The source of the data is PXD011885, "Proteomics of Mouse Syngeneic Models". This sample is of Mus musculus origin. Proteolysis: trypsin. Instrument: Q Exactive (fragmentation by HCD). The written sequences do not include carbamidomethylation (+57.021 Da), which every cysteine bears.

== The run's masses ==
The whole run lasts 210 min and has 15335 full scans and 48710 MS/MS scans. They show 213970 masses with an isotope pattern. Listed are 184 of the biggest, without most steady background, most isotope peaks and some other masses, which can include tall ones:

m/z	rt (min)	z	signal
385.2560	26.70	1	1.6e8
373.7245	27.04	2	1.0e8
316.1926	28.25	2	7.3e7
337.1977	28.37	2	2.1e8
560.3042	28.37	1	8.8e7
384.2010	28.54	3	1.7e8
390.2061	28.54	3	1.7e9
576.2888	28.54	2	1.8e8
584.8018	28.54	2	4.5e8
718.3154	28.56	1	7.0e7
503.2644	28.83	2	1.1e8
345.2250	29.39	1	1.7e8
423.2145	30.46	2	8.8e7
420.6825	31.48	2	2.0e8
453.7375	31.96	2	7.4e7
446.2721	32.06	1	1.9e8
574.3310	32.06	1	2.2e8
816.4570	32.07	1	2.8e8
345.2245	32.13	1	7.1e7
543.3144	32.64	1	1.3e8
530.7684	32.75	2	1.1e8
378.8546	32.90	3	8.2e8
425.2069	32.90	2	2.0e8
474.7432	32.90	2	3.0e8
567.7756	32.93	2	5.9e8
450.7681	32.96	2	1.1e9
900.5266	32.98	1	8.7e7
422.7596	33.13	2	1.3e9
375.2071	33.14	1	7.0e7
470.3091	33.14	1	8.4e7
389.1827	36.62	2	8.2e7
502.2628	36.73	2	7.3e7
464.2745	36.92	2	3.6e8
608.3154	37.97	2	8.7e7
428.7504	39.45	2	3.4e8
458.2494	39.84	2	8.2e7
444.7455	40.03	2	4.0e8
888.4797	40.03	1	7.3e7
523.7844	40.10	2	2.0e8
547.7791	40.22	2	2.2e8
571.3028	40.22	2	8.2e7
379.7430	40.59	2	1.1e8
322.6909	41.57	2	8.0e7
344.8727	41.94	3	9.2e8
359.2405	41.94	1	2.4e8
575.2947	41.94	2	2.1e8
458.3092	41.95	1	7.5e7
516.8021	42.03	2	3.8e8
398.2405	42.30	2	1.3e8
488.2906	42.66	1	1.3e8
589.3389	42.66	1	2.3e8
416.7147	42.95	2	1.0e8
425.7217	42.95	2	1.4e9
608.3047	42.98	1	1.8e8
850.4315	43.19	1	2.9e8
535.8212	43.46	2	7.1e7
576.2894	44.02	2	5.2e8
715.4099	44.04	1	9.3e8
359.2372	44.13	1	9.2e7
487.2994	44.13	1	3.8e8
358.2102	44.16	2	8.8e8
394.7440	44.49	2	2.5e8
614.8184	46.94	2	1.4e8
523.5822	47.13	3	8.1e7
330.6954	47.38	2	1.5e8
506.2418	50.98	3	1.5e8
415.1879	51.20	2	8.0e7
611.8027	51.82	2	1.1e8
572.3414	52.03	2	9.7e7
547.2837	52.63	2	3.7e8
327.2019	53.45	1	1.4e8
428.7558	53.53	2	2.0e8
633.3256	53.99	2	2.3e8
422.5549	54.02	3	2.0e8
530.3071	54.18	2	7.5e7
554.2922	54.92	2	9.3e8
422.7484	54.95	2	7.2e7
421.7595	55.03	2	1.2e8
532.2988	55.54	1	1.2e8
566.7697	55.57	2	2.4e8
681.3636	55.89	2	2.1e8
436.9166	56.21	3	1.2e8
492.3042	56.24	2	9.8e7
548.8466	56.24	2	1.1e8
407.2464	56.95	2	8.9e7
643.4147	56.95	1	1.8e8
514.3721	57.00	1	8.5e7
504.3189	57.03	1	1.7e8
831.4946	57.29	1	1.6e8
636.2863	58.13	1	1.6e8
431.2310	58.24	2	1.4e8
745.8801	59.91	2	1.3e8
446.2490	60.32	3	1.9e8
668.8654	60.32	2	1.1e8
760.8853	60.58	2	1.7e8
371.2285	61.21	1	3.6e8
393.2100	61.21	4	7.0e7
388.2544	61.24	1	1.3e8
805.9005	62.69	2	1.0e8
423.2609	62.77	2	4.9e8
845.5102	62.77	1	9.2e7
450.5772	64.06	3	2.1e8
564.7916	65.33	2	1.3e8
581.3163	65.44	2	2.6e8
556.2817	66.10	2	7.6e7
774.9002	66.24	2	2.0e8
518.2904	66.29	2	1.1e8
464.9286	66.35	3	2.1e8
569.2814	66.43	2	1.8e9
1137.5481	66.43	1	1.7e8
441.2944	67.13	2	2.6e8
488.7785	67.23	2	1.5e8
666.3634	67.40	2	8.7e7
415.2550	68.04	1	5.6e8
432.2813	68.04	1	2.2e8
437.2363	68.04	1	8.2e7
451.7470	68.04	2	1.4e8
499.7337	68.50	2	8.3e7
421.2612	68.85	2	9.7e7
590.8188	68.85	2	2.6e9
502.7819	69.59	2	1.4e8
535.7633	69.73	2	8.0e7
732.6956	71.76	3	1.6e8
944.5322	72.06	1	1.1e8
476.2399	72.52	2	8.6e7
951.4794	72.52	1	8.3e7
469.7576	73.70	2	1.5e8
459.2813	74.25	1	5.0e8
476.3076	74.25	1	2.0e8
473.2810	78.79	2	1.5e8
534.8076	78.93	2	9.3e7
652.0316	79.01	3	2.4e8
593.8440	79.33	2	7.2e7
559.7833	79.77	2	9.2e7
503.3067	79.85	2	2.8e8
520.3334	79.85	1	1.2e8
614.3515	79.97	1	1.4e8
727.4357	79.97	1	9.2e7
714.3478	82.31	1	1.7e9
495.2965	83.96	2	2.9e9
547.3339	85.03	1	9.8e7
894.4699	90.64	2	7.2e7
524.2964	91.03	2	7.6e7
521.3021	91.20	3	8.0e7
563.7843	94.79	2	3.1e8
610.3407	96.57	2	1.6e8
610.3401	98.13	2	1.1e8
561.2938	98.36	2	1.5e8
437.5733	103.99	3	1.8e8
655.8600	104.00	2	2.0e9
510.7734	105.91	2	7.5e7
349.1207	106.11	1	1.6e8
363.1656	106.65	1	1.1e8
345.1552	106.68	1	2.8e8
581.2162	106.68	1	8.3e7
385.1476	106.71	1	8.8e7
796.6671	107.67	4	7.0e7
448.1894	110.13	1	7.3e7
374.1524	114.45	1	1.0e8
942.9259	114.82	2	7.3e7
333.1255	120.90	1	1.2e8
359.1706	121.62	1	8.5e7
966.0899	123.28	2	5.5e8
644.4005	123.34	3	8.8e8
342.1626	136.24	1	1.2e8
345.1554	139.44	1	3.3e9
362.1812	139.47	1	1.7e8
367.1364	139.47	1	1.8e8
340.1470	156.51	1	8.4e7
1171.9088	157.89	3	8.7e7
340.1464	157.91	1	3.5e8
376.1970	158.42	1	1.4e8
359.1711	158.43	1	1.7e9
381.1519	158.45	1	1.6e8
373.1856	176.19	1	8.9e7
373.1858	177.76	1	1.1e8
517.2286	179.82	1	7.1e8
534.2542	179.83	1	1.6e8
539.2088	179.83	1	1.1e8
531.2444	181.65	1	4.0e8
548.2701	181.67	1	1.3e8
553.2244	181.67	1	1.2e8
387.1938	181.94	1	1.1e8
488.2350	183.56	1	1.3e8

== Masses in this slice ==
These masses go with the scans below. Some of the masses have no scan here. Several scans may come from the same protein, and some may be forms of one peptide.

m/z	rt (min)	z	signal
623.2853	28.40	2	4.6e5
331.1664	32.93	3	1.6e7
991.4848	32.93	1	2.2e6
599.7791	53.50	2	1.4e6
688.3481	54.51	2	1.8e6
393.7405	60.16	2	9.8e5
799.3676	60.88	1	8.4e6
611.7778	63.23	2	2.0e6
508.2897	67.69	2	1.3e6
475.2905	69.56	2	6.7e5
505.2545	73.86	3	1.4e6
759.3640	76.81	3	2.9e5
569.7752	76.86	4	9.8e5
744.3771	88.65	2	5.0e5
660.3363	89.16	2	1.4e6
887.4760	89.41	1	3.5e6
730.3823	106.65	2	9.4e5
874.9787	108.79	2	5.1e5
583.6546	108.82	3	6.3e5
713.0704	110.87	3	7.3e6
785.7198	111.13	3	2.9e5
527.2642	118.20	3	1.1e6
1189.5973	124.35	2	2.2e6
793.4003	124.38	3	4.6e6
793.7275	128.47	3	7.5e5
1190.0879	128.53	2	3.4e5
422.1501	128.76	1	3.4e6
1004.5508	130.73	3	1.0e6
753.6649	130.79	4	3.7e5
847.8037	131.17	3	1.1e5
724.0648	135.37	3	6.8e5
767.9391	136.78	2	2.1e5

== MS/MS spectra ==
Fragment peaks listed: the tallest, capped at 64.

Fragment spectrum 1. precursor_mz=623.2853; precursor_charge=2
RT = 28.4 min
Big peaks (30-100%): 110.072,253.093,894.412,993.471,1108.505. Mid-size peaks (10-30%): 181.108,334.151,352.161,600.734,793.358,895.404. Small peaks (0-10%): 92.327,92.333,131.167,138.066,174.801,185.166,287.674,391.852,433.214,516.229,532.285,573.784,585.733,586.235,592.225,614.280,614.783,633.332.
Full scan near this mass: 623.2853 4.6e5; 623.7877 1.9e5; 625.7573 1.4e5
Assignment: HDVTCTVSGGGR
Certainty: firm, 99%
Source protein: Small ribosomal subunit protein uS9m (Mrps9, Q9D7N3)
Assigned peaks:
m/z 110.072: immonium H
m/z 253.093: b2
m/z 334.151: b3-H2O
m/z 352.161: b3
m/z 433.214: y5
m/z 532.285: y6
m/z 614.280: prec-H2O²⁺
m/z 614.783: prec-H2O²⁺ M+1
m/z 633.332: y7
m/z 793.358: y8
m/z 894.412: y9
m/z 993.471: y10
m/z 1108.505: y11

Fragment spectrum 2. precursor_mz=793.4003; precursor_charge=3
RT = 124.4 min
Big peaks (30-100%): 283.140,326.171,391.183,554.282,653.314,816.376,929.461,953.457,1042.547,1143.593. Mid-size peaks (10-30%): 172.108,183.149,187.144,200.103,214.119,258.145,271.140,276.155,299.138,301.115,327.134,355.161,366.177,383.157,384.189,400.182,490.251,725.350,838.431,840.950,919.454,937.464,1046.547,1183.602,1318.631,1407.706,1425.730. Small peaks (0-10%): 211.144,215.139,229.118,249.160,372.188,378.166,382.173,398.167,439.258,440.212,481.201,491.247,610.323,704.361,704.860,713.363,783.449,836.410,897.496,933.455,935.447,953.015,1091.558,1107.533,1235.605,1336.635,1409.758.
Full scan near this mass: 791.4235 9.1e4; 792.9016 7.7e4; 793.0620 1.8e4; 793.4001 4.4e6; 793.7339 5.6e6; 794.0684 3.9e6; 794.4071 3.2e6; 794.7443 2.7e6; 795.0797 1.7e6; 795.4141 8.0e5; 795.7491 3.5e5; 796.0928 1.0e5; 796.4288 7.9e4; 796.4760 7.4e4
Assignment: VNGEPLDLDPGQTLIYYVDEK
Certainty: firm, 99%
Source protein: Epithelial cell adhesion molecule (Epcam, Q99JW5)
Assigned peaks:
m/z 183.149: int. PL-CO
m/z 187.144: int. TL-CO
m/z 211.144: int. PL
m/z 214.119: b2
m/z 215.139: int. TL
m/z 229.118: int. LD
m/z 258.145: y2-H2O
m/z 271.140: b3
m/z 276.155: y2
m/z 283.140: int. PGQ
m/z 299.138: int. YY-CO
m/z 301.115: int. NGE
m/z 326.171: int. PLD
m/z 327.134: int. YY
m/z 372.188: a4
m/z 378.166: int. YVD
m/z 382.173: b4-H2O
m/z 383.157: b4-NH3
m/z 384.189: int. PGQT
m/z 391.183: y3
m/z 398.167: int. NGEP
m/z 400.182: b4
m/z 439.258: int. PLDL
m/z 490.251: y4
m/z 554.282: int. PLDLD
m/z 610.323: b6
m/z 653.314: y5
m/z 704.361: y12-H2O²⁺
m/z 704.860: y12-NH3²⁺
m/z 713.363: y12²⁺
m/z 725.350: b7
m/z 816.376: y6
m/z 838.431: b8
m/z 929.461: y7
m/z 935.447: b9-H2O
m/z 953.457: b9
m/z 1042.547: y8
m/z 1107.533: b11
m/z 1143.593: y9
m/z 1318.631: b13-H2O
m/z 1336.635: b13
m/z 1407.706: y12-H2O
m/z 1425.730: y12

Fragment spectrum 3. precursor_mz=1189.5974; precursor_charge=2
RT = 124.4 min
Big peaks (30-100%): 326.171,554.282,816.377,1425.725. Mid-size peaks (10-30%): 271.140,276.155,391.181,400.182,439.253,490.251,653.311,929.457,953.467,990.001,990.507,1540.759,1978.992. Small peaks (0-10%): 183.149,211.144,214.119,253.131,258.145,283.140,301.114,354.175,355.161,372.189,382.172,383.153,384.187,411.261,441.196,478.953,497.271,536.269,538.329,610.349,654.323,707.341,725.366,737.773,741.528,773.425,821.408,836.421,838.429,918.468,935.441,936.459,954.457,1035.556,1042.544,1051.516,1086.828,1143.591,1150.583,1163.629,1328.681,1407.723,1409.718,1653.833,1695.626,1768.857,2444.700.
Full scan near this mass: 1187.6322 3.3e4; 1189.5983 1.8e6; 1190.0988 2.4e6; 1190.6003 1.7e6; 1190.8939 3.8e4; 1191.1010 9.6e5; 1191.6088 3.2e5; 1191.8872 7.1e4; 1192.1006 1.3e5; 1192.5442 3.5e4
The same neutral mass as scan 2, in a different charge state and at about the same time. The peaks in common include that scan's y3, y4, y5, y6, y7, y8, y9 and y12.
Assignment: VNGEPLDLDPGQTLIYYVDEK
Certainty: firm, 99%
Source protein: Epithelial cell adhesion molecule (Epcam, Q99JW5)
Assigned peaks:
m/z 183.149: int. PL-CO
m/z 211.144: int. PL
m/z 214.119: b2
m/z 253.131: b3-H2O
m/z 258.145: y2-H2O
m/z 271.140: b3
m/z 276.155: y2
m/z 283.140: int. PGQ
m/z 301.114: int. NGE
m/z 326.171: int. PLD
m/z 372.189: a4
m/z 382.172: b4-H2O
m/z 383.153: b4-NH3
m/z 384.187: int. PGQT
m/z 391.181: y3
m/z 400.182: b4
m/z 439.253: int. PLDL
m/z 441.196: int. DLDP
m/z 490.251: y4
m/z 497.271: int. PGQTL
m/z 554.282: int. PLDLD
m/z 653.311: y5
m/z 707.341: b7-H2O
m/z 816.377: y6
m/z 821.408: b8-NH3
m/z 838.429: b8
m/z 929.457: y7
m/z 935.441: b9-H2O
m/z 990.001: y17²⁺
m/z 990.507: y17²⁺ M+1
m/z 1042.544: y8
m/z 1143.591: y9
m/z 1328.681: y11
m/z 1407.723: y12-H2O
m/z 1425.725: y12
m/z 1540.759: y13
m/z 1653.833: y14
m/z 1768.857: y15
m/z 1978.992: y17

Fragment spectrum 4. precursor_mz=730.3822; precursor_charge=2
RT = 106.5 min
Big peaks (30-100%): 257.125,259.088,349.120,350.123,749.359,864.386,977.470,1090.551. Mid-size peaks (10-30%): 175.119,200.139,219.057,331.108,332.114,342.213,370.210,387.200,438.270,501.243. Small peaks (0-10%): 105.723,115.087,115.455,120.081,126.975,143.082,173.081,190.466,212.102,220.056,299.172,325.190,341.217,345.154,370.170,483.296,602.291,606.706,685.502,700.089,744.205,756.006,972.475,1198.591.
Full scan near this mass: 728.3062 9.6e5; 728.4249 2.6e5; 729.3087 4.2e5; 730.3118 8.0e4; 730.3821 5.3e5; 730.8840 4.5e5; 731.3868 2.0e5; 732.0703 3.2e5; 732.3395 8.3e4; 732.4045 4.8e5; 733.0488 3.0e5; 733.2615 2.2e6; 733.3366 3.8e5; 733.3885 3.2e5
Assignment: AANLLLDFTNPDR
Certainty: firm, 99%
Source protein: Serine/threonine-protein kinase VRK2 (Vrk2, Q8BN21)
Assigned peaks:
m/z 115.087: a2
m/z 120.081: immonium F
m/z 143.082: b2
m/z 175.119: y1
m/z 212.102: int. NP
m/z 257.125: b3
m/z 299.172: int. ANL
m/z 341.217: int. NLL
m/z 342.213: a4
m/z 370.170: y3-NH3
m/z 370.210: b4
m/z 387.200: y3
m/z 483.296: b5
m/z 501.243: y4
m/z 602.291: y5
m/z 749.359: y6
m/z 864.386: y7
m/z 977.470: y8
m/z 1090.551: y9

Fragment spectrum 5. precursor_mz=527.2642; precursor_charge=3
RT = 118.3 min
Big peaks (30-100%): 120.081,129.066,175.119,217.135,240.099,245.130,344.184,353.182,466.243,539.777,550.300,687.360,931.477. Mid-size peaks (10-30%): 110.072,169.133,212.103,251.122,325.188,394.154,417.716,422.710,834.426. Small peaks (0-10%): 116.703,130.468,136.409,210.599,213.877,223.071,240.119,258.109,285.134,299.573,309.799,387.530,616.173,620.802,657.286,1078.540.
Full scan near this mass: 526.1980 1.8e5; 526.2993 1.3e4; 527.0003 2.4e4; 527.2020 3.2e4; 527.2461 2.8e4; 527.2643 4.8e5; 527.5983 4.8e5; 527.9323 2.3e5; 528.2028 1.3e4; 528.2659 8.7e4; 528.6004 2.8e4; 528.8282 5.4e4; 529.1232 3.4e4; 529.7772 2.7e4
Assignment: EQLMFPFHFLDR
Certainty: firm, 99%
Source protein: Small ribosomal subunit protein uS9m (Mrps9, Q9D7N3)
Assigned peaks:
m/z 110.072: immonium H
m/z 120.081: immonium F
m/z 175.119: y1
m/z 217.135: int. LM-CO
m/z 240.099: b2-H2O
m/z 245.130: int. LM
m/z 258.109: b2
m/z 285.134: int. FH
m/z 344.184: y5²⁺
m/z 353.182: b3-H2O
m/z 417.716: y6²⁺
m/z 466.243: y7²⁺
m/z 539.777: y8²⁺
m/z 550.300: y4
m/z 687.360: y5
m/z 834.426: y6
m/z 931.477: y7
m/z 1078.540: y8

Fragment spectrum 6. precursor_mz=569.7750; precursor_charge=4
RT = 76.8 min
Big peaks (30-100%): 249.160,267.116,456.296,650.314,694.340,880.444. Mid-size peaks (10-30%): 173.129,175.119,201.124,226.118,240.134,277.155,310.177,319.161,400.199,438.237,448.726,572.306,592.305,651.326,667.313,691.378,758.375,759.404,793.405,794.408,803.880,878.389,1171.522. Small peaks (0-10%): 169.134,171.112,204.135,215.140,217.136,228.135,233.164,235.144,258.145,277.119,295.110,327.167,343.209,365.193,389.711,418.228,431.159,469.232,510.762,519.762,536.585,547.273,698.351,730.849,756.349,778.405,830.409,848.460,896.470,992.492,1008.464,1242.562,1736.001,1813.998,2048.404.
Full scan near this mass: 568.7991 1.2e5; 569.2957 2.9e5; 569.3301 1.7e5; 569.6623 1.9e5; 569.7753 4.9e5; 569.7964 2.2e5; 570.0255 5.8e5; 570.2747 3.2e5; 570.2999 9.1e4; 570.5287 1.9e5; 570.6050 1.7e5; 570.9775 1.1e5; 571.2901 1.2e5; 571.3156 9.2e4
Assignment: YLMYVHNLAYDDKPDYQK
Certainty: good, 90%
Source protein: Serine/threonine-protein kinase VRK2 (Vrk2, Q8BN21)
Assigned peaks:
m/z 249.160: a2
m/z 258.145: y2-NH3
m/z 277.155: b2
m/z 365.193: int. HNL
m/z 389.711: y6²⁺
m/z 400.199: int. YVH
m/z 438.237: y3
m/z 650.314: y5
m/z 667.313: y16³⁺
m/z 778.405: y6
m/z 803.880: y13²⁺
m/z 1008.464: y8
m/z 1171.522: y9
m/z 1242.562: y10
Probable second peptide in the scan: GSISVFEVDGK, 2+, precursor 569.30. Ions: y2 204.135, y3 319.161, y4 418.228, y5 547.273, y6 694.340, y7 793.405, y8 880.444

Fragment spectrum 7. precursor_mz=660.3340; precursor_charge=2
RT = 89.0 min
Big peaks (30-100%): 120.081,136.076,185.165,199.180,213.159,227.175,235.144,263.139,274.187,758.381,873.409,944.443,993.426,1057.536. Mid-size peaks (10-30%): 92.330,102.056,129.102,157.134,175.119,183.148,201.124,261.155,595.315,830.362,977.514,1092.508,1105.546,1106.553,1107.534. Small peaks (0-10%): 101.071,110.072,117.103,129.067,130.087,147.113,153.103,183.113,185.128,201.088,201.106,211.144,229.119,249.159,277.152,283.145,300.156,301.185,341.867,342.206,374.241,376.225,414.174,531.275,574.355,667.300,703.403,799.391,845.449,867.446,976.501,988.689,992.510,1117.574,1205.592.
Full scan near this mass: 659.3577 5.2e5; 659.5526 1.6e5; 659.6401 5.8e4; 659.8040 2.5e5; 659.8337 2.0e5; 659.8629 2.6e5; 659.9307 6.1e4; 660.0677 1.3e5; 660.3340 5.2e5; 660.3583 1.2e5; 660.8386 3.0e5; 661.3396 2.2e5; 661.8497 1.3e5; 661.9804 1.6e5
Assignment: VYLADYGLSYR
Certainty: firm, 99%
Source protein: Serine/threonine-protein kinase VRK2 (Vrk2, Q8BN21)
Assigned peaks:
m/z 136.076: immonium Y
m/z 175.119: y1
m/z 235.144: a2
m/z 263.139: b2
m/z 300.156: int. LAD
m/z 376.225: b3
m/z 595.315: y5
m/z 758.381: y6
m/z 873.409: y7
m/z 944.443: y8
m/z 1057.536: y9

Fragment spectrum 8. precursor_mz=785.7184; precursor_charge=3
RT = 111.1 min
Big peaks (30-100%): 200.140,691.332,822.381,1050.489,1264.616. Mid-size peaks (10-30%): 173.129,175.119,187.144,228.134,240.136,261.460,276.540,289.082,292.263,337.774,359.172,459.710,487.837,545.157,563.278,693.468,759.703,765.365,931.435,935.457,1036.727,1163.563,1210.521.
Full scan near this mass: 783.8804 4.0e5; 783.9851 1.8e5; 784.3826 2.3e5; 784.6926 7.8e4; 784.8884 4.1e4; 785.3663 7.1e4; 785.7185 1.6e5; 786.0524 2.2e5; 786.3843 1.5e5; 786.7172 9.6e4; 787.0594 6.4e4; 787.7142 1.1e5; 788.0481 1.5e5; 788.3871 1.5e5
Assignment: NIMYENNVITIDLMQNSSQK
Certainty: good, 90%
Source protein: Epithelial cell adhesion molecule (Epcam, Q99JW5)
Assigned peaks:
m/z 200.140: a2
m/z 228.134: b2
m/z 359.172: b3
m/z 563.278: y5
m/z 691.332: y6
m/z 822.381: y7
m/z 935.457: y8
m/z 1050.489: y9
m/z 1163.563: y10
m/z 1264.616: y11

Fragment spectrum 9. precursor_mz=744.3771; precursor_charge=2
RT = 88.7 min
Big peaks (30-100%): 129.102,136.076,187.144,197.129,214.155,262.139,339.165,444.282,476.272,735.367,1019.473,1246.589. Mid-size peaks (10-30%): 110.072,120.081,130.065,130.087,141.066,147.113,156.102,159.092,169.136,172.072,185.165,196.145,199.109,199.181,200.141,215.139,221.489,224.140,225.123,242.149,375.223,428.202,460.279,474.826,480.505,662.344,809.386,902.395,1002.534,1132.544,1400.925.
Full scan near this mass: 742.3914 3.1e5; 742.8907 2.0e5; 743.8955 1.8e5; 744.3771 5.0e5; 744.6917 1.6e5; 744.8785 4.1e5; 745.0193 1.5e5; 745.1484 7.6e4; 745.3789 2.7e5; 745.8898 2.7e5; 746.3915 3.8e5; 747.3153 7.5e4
Assignment: QLNLNNEWTLDK
Certainty: firm, 99%
Source protein: Volume-regulated anion channel subunit LRRC8A (Lrrc8a, Q80WG5)
Assigned peaks:
m/z 129.102: y1-H2O
m/z 130.087: y1-NH3
m/z 147.113: y1
m/z 159.092: immonium W
m/z 187.144: int. TL-CO
m/z 197.129: int. TL-H2O
m/z 214.155: a2
m/z 215.139: int. TL
m/z 224.140: b2-H2O
m/z 225.123: b2-NH3
m/z 242.149: b2
m/z 262.139: y2
m/z 339.165: b3-NH3
m/z 375.223: y3
m/z 476.272: y4
m/z 662.344: y5
m/z 735.367: prec-H2O²⁺
m/z 809.386: b7-NH3
m/z 1019.473: y8
m/z 1132.544: y9
m/z 1246.589: y10

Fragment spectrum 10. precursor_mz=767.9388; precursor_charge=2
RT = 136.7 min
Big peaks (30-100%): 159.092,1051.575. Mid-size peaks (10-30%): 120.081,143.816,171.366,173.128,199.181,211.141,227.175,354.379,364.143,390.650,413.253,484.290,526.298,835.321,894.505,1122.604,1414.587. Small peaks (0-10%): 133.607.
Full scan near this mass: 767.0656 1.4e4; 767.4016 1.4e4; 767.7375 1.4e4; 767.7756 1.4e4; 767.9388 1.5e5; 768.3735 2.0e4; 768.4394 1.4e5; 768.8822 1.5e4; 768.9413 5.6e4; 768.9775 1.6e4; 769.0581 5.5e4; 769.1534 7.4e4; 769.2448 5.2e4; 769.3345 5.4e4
Assignment: LLWAPLVDAVYFK
Certainty: good, 90%
Source protein: Acetyl-coenzyme A transporter 1 (Slc33a1, Q99J27)
Assigned peaks:
m/z 120.081: immonium F
m/z 159.092: immonium W
m/z 199.181: a2
m/z 211.141: int. PL
m/z 227.175: b2
m/z 413.253: b3
m/z 484.290: b4
m/z 526.298: y9²⁺
m/z 1051.575: y9
m/z 1122.604: y10

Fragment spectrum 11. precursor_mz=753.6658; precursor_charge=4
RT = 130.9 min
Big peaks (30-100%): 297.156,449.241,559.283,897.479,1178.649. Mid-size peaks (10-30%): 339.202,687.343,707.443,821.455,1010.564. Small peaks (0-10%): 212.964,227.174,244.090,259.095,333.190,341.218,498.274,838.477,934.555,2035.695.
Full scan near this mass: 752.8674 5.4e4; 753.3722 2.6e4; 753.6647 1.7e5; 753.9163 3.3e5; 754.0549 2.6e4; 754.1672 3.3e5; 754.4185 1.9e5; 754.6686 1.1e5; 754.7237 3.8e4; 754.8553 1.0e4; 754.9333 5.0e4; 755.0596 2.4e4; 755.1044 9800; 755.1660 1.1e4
Assignment: IINLGPVMLISEEQPAQPALPIQPEGTR
Certainty: good, 90%
Source protein: Type 2 phosphatidylinositol 4,5-bisphosphate 4-phosphatase (Pip4p2, Q9CZX7)
Assigned peaks:
m/z 227.174: b2
m/z 297.156: int. QPA
m/z 333.190: y3
m/z 339.202: int. PIQ
m/z 341.218: b3
m/z 449.241: y8²⁺
m/z 559.283: y5
m/z 687.343: y6
m/z 707.443: b7
m/z 821.455: b8-NH3
m/z 838.477: b8
m/z 897.479: y8
m/z 1010.564: y9
m/z 1178.649: y11

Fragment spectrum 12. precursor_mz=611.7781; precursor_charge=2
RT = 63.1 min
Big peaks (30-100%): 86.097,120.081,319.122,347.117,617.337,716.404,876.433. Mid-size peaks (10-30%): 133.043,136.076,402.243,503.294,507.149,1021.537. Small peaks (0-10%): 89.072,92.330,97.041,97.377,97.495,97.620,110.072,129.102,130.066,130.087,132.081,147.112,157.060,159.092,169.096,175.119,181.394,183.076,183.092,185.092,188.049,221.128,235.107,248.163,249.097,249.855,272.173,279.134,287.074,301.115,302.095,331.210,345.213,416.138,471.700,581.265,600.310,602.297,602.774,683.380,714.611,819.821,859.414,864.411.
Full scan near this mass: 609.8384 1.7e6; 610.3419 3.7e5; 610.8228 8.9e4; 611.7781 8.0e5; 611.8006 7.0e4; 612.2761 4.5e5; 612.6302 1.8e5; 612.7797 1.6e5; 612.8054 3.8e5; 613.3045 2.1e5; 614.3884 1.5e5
Assignment: CWCVNTAGVR
Certainty: firm, 99%
Source protein: Epithelial cell adhesion molecule (Epcam, Q99JW5)
Assigned peaks:
m/z 133.043: a1
m/z 159.092: immonium W
m/z 175.119: y1
m/z 319.122: a2
m/z 331.210: y3
m/z 347.117: b2
m/z 402.243: y4
m/z 503.294: y5
m/z 507.149: b3
m/z 600.310: y6-NH3
m/z 602.774: prec-H2O²⁺
m/z 617.337: y6
m/z 716.404: y7
m/z 859.414: y8-NH3
m/z 876.433: y8

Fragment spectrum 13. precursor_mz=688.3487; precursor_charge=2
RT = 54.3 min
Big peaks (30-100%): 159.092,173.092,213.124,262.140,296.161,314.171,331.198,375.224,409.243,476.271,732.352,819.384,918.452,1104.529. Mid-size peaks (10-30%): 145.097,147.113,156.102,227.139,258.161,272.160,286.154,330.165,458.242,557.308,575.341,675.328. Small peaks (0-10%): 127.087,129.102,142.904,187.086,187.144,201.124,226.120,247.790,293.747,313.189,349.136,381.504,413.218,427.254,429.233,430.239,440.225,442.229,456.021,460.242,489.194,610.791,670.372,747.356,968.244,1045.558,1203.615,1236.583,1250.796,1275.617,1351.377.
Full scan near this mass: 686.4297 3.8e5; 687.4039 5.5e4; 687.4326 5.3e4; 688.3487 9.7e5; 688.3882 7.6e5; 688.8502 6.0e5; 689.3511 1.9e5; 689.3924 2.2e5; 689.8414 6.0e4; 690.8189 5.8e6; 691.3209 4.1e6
Assignment: TAVWVSGSQEPSK
Certainty: firm, 99%
Source protein: Endothelial protein C receptor (Procr, Q64695)
Assigned peaks:
m/z 129.102: y1-H2O
m/z 145.097: a2
m/z 147.113: y1
m/z 159.092: immonium W
m/z 173.092: b2
m/z 258.161: int. VW-CO
m/z 272.160: b3
m/z 286.154: int. VW
m/z 313.189: y3-H2O
m/z 314.171: y3-NH3
m/z 331.198: y3
m/z 440.225: b4-H2O
m/z 442.229: y4-H2O
m/z 458.242: b4
m/z 460.242: y4
m/z 557.308: b5
m/z 675.328: y6
m/z 732.352: y7
m/z 819.384: y8
m/z 918.452: y9
m/z 1104.529: y10

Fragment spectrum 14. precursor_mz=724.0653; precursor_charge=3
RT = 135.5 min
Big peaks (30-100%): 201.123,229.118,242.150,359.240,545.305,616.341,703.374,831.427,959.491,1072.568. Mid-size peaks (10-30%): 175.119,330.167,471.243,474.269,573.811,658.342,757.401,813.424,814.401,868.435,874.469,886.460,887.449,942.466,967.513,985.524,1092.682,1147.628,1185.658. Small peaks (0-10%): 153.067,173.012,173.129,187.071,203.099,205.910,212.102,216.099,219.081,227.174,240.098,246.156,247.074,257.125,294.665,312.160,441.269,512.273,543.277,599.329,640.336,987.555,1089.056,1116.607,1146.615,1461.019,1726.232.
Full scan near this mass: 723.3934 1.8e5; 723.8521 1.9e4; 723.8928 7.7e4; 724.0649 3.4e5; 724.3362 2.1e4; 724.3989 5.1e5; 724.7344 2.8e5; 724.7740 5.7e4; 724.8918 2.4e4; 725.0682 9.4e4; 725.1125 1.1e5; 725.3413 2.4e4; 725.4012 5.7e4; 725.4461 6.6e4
Assignment: VETLSQVEVILQQSAADIAR
Certainty: firm, 99%
Source protein: Laminin subunit beta-1 (Lamb1, P02469)
Assigned peaks:
m/z 175.119: y1
m/z 187.071: int. AD
m/z 201.123: a2
m/z 216.099: int. SQ
m/z 227.174: int. IL
m/z 229.118: b2
m/z 242.150: int. LQ
m/z 246.156: y2
m/z 257.125: int. QQ
m/z 312.160: b3-H2O
m/z 330.167: b3
m/z 359.240: y3
m/z 441.269: int. VEVI
m/z 471.243: y9-H2O²⁺
m/z 474.269: y4
m/z 512.273: b5-H2O
m/z 545.305: y5
m/z 616.341: y6
m/z 640.336: b6-H2O
m/z 658.342: b6
m/z 703.374: y7
m/z 757.401: b7
m/z 813.424: y8-H2O
m/z 814.401: y8-NH3
m/z 831.427: y8
m/z 868.435: b8-H2O
m/z 886.460: b8
m/z 942.466: y9-NH3
m/z 959.491: y9
m/z 967.513: b9-H2O
m/z 985.524: b9
m/z 1072.568: y10
m/z 1185.658: y11

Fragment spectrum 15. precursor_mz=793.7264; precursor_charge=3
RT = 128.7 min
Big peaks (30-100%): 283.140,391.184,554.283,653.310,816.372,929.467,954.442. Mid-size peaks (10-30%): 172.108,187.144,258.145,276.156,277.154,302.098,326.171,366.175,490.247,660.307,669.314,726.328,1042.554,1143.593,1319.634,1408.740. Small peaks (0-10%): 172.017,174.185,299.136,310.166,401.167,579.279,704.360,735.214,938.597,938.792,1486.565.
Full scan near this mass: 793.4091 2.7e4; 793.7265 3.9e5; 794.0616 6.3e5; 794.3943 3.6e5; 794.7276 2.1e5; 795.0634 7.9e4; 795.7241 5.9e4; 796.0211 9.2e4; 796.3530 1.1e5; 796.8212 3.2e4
Relative to scan 3, this peptide measures about 0.98 Da heavier. Recurring here: scan 3's y2, y3, y4, y5, y6, y7, y8 and y9. Shifted by that mass: that scan's b4 to 401.167.
Assignment: VN[Deamidated]GEPLDLDPGQTLIYYVDEK
Certainty: good, 95%
Source protein: Epithelial cell adhesion molecule (Epcam, Q99JW5)
Assigned peaks:
m/z 258.145: y2-H2O
m/z 276.156: y2
m/z 277.154: int. IY
m/z 283.140: int. PGQ
m/z 302.098: int. N[Deamidated]GE
m/z 326.171: int. PLD
m/z 391.184: y3
m/z 401.167: b4
m/z 490.247: y4
m/z 554.283: int. PLDLD
m/z 653.310: y5
m/z 704.360: y12-H2O²⁺
m/z 726.328: b7
m/z 816.372: y6
m/z 929.467: y7
m/z 954.442: b9
m/z 1042.554: y8
m/z 1143.593: y9
m/z 1319.634: b13-H2O

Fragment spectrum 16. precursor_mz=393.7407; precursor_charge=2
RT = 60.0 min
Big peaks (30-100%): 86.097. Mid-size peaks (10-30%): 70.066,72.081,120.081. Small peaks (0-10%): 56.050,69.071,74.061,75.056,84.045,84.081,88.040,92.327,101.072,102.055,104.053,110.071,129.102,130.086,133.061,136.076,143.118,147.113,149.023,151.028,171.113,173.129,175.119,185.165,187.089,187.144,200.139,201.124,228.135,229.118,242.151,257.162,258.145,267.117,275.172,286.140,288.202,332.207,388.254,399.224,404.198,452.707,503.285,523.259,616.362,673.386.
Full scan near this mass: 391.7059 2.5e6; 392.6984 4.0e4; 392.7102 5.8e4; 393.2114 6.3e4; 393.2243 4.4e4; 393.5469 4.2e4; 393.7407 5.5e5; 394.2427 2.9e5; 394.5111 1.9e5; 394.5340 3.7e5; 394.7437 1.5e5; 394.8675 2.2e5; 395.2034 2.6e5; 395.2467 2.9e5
Assignment: LGIDLQK
Certainty: fair, 70%
Alternatives: IGDILQK, speculative, 25%
Another sequence also explains some of the peaks.
Source protein: Serine/threonine-protein kinase VRK2 (Vrk2, Q8BN21), if the peptide is right
Assigned peaks, taking the likeliest candidate:
m/z 84.045: immonium Q-NH3
m/z 84.081: immonium K-NH3
m/z 86.097: immonium L/I
m/z 88.040: immonium D
m/z 101.072: immonium Q
m/z 129.102: y1-H2O
m/z 130.086: y1-NH3
m/z 143.118: a2
m/z 147.113: y1
m/z 171.113: b2
m/z 201.124: int. ID-CO
m/z 229.118: int. ID
m/z 242.151: int. LQ
m/z 257.162: y2-H2O
m/z 258.145: y2-NH3
m/z 275.172: y2
m/z 286.140: int. GID
m/z 388.254: y3
m/z 399.224: b4
m/z 503.285: y4
m/z 616.362: y5
m/z 673.386: y6

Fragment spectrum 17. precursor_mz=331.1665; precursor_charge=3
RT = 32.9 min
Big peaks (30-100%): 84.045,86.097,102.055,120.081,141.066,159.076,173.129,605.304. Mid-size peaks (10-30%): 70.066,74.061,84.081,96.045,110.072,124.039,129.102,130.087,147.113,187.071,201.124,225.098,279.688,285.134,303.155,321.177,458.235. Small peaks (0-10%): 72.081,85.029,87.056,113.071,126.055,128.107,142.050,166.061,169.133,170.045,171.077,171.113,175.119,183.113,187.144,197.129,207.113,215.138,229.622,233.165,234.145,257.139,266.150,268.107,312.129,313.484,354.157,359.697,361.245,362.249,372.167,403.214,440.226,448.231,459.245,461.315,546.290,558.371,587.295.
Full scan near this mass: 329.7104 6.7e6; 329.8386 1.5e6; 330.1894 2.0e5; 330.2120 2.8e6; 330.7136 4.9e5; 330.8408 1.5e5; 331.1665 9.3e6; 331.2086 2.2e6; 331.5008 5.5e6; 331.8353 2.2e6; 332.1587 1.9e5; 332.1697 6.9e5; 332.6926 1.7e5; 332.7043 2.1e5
Assignment: GESLFHSSK
Certainty: firm, 99%
Source protein: Epithelial cell adhesion molecule (Epcam, Q99JW5)
Assigned peaks:
m/z 74.061: y1²⁺
m/z 84.045: immonium E-H2O
m/z 84.081: immonium K-NH3
m/z 86.097: immonium L/I
m/z 102.055: immonium E
m/z 110.072: immonium H
m/z 120.081: immonium F
m/z 129.102: y1-H2O
m/z 130.087: y1-NH3
m/z 147.113: y1
m/z 159.076: a2
m/z 173.129: int. SL-CO
m/z 183.113: int. SL-H2O
m/z 187.071: b2
m/z 201.124: int. SL
m/z 225.098: int. HS
m/z 229.622: y4²⁺
m/z 234.145: y2
m/z 257.139: int. FH-CO
m/z 285.134: int. FH
m/z 303.155: y5²⁺
m/z 312.129: int. HSS
m/z 321.177: y3
m/z 354.157: int. FHS-H2O
m/z 359.697: y6²⁺
m/z 372.167: int. FHS
m/z 403.214: y7²⁺
m/z 440.226: y4-H2O
m/z 458.235: y4
m/z 587.295: y5-H2O
m/z 605.304: y5

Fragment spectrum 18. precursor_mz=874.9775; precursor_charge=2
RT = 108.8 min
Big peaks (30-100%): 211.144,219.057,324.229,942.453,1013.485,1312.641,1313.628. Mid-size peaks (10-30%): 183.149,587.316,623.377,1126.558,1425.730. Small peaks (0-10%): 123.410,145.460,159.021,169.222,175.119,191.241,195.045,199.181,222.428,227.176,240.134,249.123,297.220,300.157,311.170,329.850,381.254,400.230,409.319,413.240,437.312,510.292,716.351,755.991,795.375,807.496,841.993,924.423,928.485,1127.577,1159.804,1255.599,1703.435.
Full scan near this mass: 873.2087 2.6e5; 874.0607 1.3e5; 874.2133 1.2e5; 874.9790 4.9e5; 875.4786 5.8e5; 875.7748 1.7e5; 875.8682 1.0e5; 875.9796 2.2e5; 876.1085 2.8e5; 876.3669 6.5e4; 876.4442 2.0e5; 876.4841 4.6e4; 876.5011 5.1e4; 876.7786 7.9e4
Assignment: PLLIGELAPEEPSLDR
Certainty: firm, 99%
Source protein: Acyl-CoA 6-desaturase (Fads2, Q9Z0R9)
Assigned peaks:
m/z 175.119: y1
m/z 183.149: a2
m/z 199.181: int. LL-CO
m/z 211.144: b2
m/z 227.176: int. LL
m/z 300.157: int. IGE
m/z 324.229: b3
m/z 409.319: a4
m/z 413.240: int. LIGE
m/z 437.312: b4
m/z 587.316: y5
m/z 623.377: b6
m/z 716.351: y6
m/z 807.496: b8
m/z 942.453: y8
m/z 1013.485: y9
m/z 1312.641: y12
m/z 1425.730: y13

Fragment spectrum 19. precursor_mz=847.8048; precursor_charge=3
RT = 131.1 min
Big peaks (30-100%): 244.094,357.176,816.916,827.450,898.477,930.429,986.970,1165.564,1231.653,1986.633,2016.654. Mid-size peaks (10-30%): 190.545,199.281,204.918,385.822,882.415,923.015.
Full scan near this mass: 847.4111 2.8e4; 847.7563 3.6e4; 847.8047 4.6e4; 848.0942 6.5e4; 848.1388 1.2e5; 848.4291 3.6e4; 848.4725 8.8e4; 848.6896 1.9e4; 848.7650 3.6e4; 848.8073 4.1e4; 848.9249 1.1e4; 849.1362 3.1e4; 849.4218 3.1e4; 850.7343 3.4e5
Assignment: QDLINLLVTQATPHVAPVMPLDR
Certainty: good, 90%
Source protein: GPI inositol-deacylase (Pgap1, Q3UUQ7)
Assigned peaks:
m/z 244.094: b2
m/z 357.176: b3
m/z 816.916: y15²⁺
m/z 827.450: y7
m/z 898.477: y8
m/z 923.015: y17²⁺
m/z 1231.653: y11

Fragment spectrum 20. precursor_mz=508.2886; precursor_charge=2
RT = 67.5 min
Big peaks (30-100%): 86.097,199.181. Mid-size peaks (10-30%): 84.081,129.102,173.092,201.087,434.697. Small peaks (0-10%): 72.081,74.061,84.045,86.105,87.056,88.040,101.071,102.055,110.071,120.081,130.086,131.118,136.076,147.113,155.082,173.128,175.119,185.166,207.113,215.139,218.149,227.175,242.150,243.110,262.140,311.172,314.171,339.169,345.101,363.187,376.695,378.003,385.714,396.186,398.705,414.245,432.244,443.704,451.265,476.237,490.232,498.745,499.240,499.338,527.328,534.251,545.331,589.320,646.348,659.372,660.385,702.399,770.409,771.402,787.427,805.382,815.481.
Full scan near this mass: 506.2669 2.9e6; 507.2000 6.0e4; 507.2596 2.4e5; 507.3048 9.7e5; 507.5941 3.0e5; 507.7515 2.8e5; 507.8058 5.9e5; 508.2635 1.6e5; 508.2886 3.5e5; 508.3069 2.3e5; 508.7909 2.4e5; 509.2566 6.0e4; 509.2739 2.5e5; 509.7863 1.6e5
Assignment: AELLLEEAK
Certainty: firm, 99%
Source protein: Laminin subunit beta-1 (Lamb1, P02469)
Assigned peaks:
m/z 84.045: immonium E-H2O
m/z 84.081: immonium K-NH3
m/z 86.097: immonium L/I
m/z 102.055: immonium E
m/z 129.102: y1-H2O
m/z 130.086: y1-NH3
m/z 147.113: y1
m/z 173.092: a2
m/z 199.181: int. LL-CO
m/z 201.087: b2
m/z 218.149: y2
m/z 227.175: int. LL
m/z 314.171: b3
m/z 476.237: y4
m/z 589.320: y5
m/z 702.399: y6
m/z 815.481: y7

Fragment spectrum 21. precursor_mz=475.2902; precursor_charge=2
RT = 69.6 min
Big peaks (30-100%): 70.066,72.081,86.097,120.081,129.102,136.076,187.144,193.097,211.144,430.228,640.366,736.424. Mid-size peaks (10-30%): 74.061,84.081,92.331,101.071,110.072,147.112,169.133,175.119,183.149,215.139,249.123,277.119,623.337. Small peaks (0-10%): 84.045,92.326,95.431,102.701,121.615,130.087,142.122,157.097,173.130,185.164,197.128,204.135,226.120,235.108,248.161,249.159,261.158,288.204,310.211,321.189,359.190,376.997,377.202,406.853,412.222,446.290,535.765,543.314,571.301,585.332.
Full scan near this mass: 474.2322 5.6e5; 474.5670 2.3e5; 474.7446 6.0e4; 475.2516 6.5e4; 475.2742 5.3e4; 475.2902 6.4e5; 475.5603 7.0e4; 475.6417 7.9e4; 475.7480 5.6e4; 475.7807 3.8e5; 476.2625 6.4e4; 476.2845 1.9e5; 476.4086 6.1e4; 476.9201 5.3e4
Assignment: LPVPLPEGK
Certainty: firm, 99%
Source protein: Serine/threonine-protein kinase VRK2 (Vrk2, Q8BN21)
Assigned peaks:
m/z 70.066: immonium P
m/z 72.081: immonium V
m/z 84.045: immonium E-H2O
m/z 84.081: immonium K-NH3
m/z 86.097: immonium L/I
m/z 129.102: y1-H2O
m/z 130.087: y1-NH3
m/z 147.112: y1
m/z 183.149: a2
m/z 204.135: y2
m/z 211.144: b2
m/z 310.211: b3
m/z 412.222: y4-H2O
m/z 430.228: y4
m/z 543.314: y5
m/z 623.337: y6-NH3
m/z 640.366: y6

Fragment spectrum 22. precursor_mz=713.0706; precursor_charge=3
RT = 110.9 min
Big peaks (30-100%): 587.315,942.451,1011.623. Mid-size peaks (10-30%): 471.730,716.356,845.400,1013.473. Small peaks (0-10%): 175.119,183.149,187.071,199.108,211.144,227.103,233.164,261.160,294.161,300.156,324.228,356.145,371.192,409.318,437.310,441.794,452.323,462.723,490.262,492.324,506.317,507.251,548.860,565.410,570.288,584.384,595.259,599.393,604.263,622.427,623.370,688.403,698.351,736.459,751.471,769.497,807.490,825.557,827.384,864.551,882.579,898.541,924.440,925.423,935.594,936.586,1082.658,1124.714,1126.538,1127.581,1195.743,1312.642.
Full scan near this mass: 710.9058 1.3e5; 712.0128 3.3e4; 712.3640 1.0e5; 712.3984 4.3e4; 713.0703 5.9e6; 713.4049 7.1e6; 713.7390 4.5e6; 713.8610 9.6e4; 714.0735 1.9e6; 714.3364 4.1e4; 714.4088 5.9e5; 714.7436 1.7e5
Against scan 18, the neutral mass is about 388.25 Da heavier. The peaks in common include that scan's y1, y5, y6, y8 and y12. Moved by the same mass: scan 18's b2 to 599.393 (b5 here), b4 to 825.557 (b7 here), b6 to 1011.623 (b9 here), b8 to 1195.743 (b11 here).
Assignment: FLKPLLIGELAPEEPSLDR
Certainty: firm, 99%
Source protein: Acyl-CoA 6-desaturase (Fads2, Q9Z0R9)
Assigned peaks:
m/z 175.119: y1
m/z 183.149: int. PL-CO
m/z 187.071: int. GE
m/z 199.108: int. PE-CO
m/z 211.144: int. PL
m/z 227.103: int. PE
m/z 233.164: a2
m/z 261.160: b2
m/z 294.161: y5²⁺
m/z 300.156: int. IGE
m/z 324.228: int. PLL
m/z 356.145: int. PEE
m/z 371.192: int. GELA
m/z 437.310: int. PLLI
m/z 441.794: b8²⁺
m/z 452.323: int. LKPL
m/z 462.723: y8-H2O²⁺
m/z 471.730: y8²⁺
m/z 490.262: y4
m/z 506.317: b9²⁺
m/z 507.251: y9²⁺
m/z 570.288: y5-NH3
m/z 587.315: y5
m/z 599.393: b5
m/z 698.351: y6-H2O
m/z 716.356: y6
m/z 825.557: b7
m/z 827.384: y7-H2O
m/z 845.400: y7
m/z 882.579: b8
m/z 924.440: y8-H2O
m/z 925.423: y8-NH3
m/z 942.451: y8
m/z 1011.623: b9
m/z 1124.714: b10
m/z 1195.743: b11
m/z 1312.642: y12

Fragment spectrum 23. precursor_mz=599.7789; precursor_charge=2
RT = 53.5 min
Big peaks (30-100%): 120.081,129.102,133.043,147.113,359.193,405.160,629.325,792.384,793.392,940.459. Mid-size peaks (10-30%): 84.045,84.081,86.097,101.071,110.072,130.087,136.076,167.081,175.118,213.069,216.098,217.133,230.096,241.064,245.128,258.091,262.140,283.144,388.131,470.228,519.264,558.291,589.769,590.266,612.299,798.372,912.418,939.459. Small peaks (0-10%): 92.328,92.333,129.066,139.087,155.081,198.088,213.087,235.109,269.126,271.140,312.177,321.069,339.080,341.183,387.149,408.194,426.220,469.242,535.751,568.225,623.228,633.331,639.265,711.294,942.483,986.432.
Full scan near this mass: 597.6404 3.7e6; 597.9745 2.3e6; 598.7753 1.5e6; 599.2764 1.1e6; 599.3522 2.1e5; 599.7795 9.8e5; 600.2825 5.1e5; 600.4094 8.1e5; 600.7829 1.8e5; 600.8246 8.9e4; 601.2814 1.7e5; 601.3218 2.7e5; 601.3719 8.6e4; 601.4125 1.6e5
Assignment: GASANWWNHR
Certainty: firm, 99%
Source protein: Acyl-CoA 6-desaturase (Fads2, Q9Z0R9)
Assigned peaks:
m/z 101.071: a2
m/z 110.072: immonium H
m/z 129.066: b2
m/z 175.118: y1
m/z 198.088: b3-H2O
m/z 216.098: b3
m/z 269.126: b4-H2O
m/z 312.177: y2
m/z 426.220: y3
m/z 535.751: y8²⁺
m/z 612.299: y4
m/z 798.372: y5
m/z 912.418: y6

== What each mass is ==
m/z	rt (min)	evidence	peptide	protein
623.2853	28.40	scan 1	HDVTCTVSGGGR	Mrps9
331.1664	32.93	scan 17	GESLFHSSK	Epcam
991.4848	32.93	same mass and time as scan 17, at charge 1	GESLFHSSK	Epcam
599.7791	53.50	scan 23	GASANWWNHR	Fads2
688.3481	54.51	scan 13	TAVWVSGSQEPSK	Procr
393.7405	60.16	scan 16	LGIDLQK (uncertain)	Vrk2, if the peptide is right
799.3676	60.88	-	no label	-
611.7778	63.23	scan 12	CWCVNTAGVR	Epcam
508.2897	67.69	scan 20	AELLLEEAK	Lamb1
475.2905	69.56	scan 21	LPVPLPEGK	Vrk2
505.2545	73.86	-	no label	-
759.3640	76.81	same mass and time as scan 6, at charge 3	YLMYVHNLAYDDKPDYQK	Vrk2
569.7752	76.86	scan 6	YLMYVHNLAYDDKPDYQK	Vrk2
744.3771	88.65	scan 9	QLNLNNEWTLDK	Lrrc8a
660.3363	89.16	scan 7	VYLADYGLSYR	Vrk2
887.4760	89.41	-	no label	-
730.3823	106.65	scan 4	AANLLLDFTNPDR	Vrk2
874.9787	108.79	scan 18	PLLIGELAPEEPSLDR	Fads2
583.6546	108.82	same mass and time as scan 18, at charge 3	PLLIGELAPEEPSLDR	Fads2
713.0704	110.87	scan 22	FLKPLLIGELAPEEPSLDR	Fads2
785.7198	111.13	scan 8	NIMYENNVITIDLMQNSSQK	Epcam
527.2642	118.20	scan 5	EQLMFPFHFLDR	Mrps9
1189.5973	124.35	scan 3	VNGEPLDLDPGQTLIYYVDEK	Epcam
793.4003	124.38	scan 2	VNGEPLDLDPGQTLIYYVDEK	Epcam
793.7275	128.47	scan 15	VN[Deamidated]GEPLDLDPGQTLIYYVDEK	Epcam
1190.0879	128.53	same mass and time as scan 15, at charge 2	VN[Deamidated]GEPLDLDPGQTLIYYVDEK	Epcam
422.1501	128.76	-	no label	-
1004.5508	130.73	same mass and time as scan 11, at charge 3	IINLGPVMLISEEQPAQPALPIQPEGTR	Pip4p2
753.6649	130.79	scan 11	IINLGPVMLISEEQPAQPALPIQPEGTR	Pip4p2
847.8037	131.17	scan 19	QDLINLLVTQATPHVAPVMPLDR	Pgap1
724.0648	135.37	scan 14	VETLSQVEVILQQSAADIAR	Lamb1
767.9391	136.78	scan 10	LLWAPLVDAVYFK	Slc33a1

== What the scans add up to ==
- Scans 1 and 5: 2 peptides of Small ribosomal subunit protein uS9m (Mrps9, Q9D7N3). These scans cover residues 305-316 and 320-331 of its 390 residues.
- Scans 2, 3, 8, 12, 15 and 17: 4 peptides of Epithelial cell adhesion molecule (Epcam, Q99JW5). These scans cover residues 116-125, 183-202, 222-230 and 236-256 of its 315 residues.
- Scans 4, 6, 7 and 21: 4 peptides of Serine/threonine-protein kinase VRK2 (Vrk2, Q8BN21). These scans cover residues 11-19, 169-192 and 291-308 of its 503 residues. Scan 16 may belong here too.
- Scans 14 and 20: 2 peptides of Laminin subunit beta-1 (Lamb1, P02469). These scans cover residues 1551-1579 of its 1786 residues.
- Scans 18, 22 and 23: 3 peptides of Acyl-CoA 6-desaturase (Fads2, Q9Z0R9). These scans cover residues 85-103 and 207-216 of its 444 residues.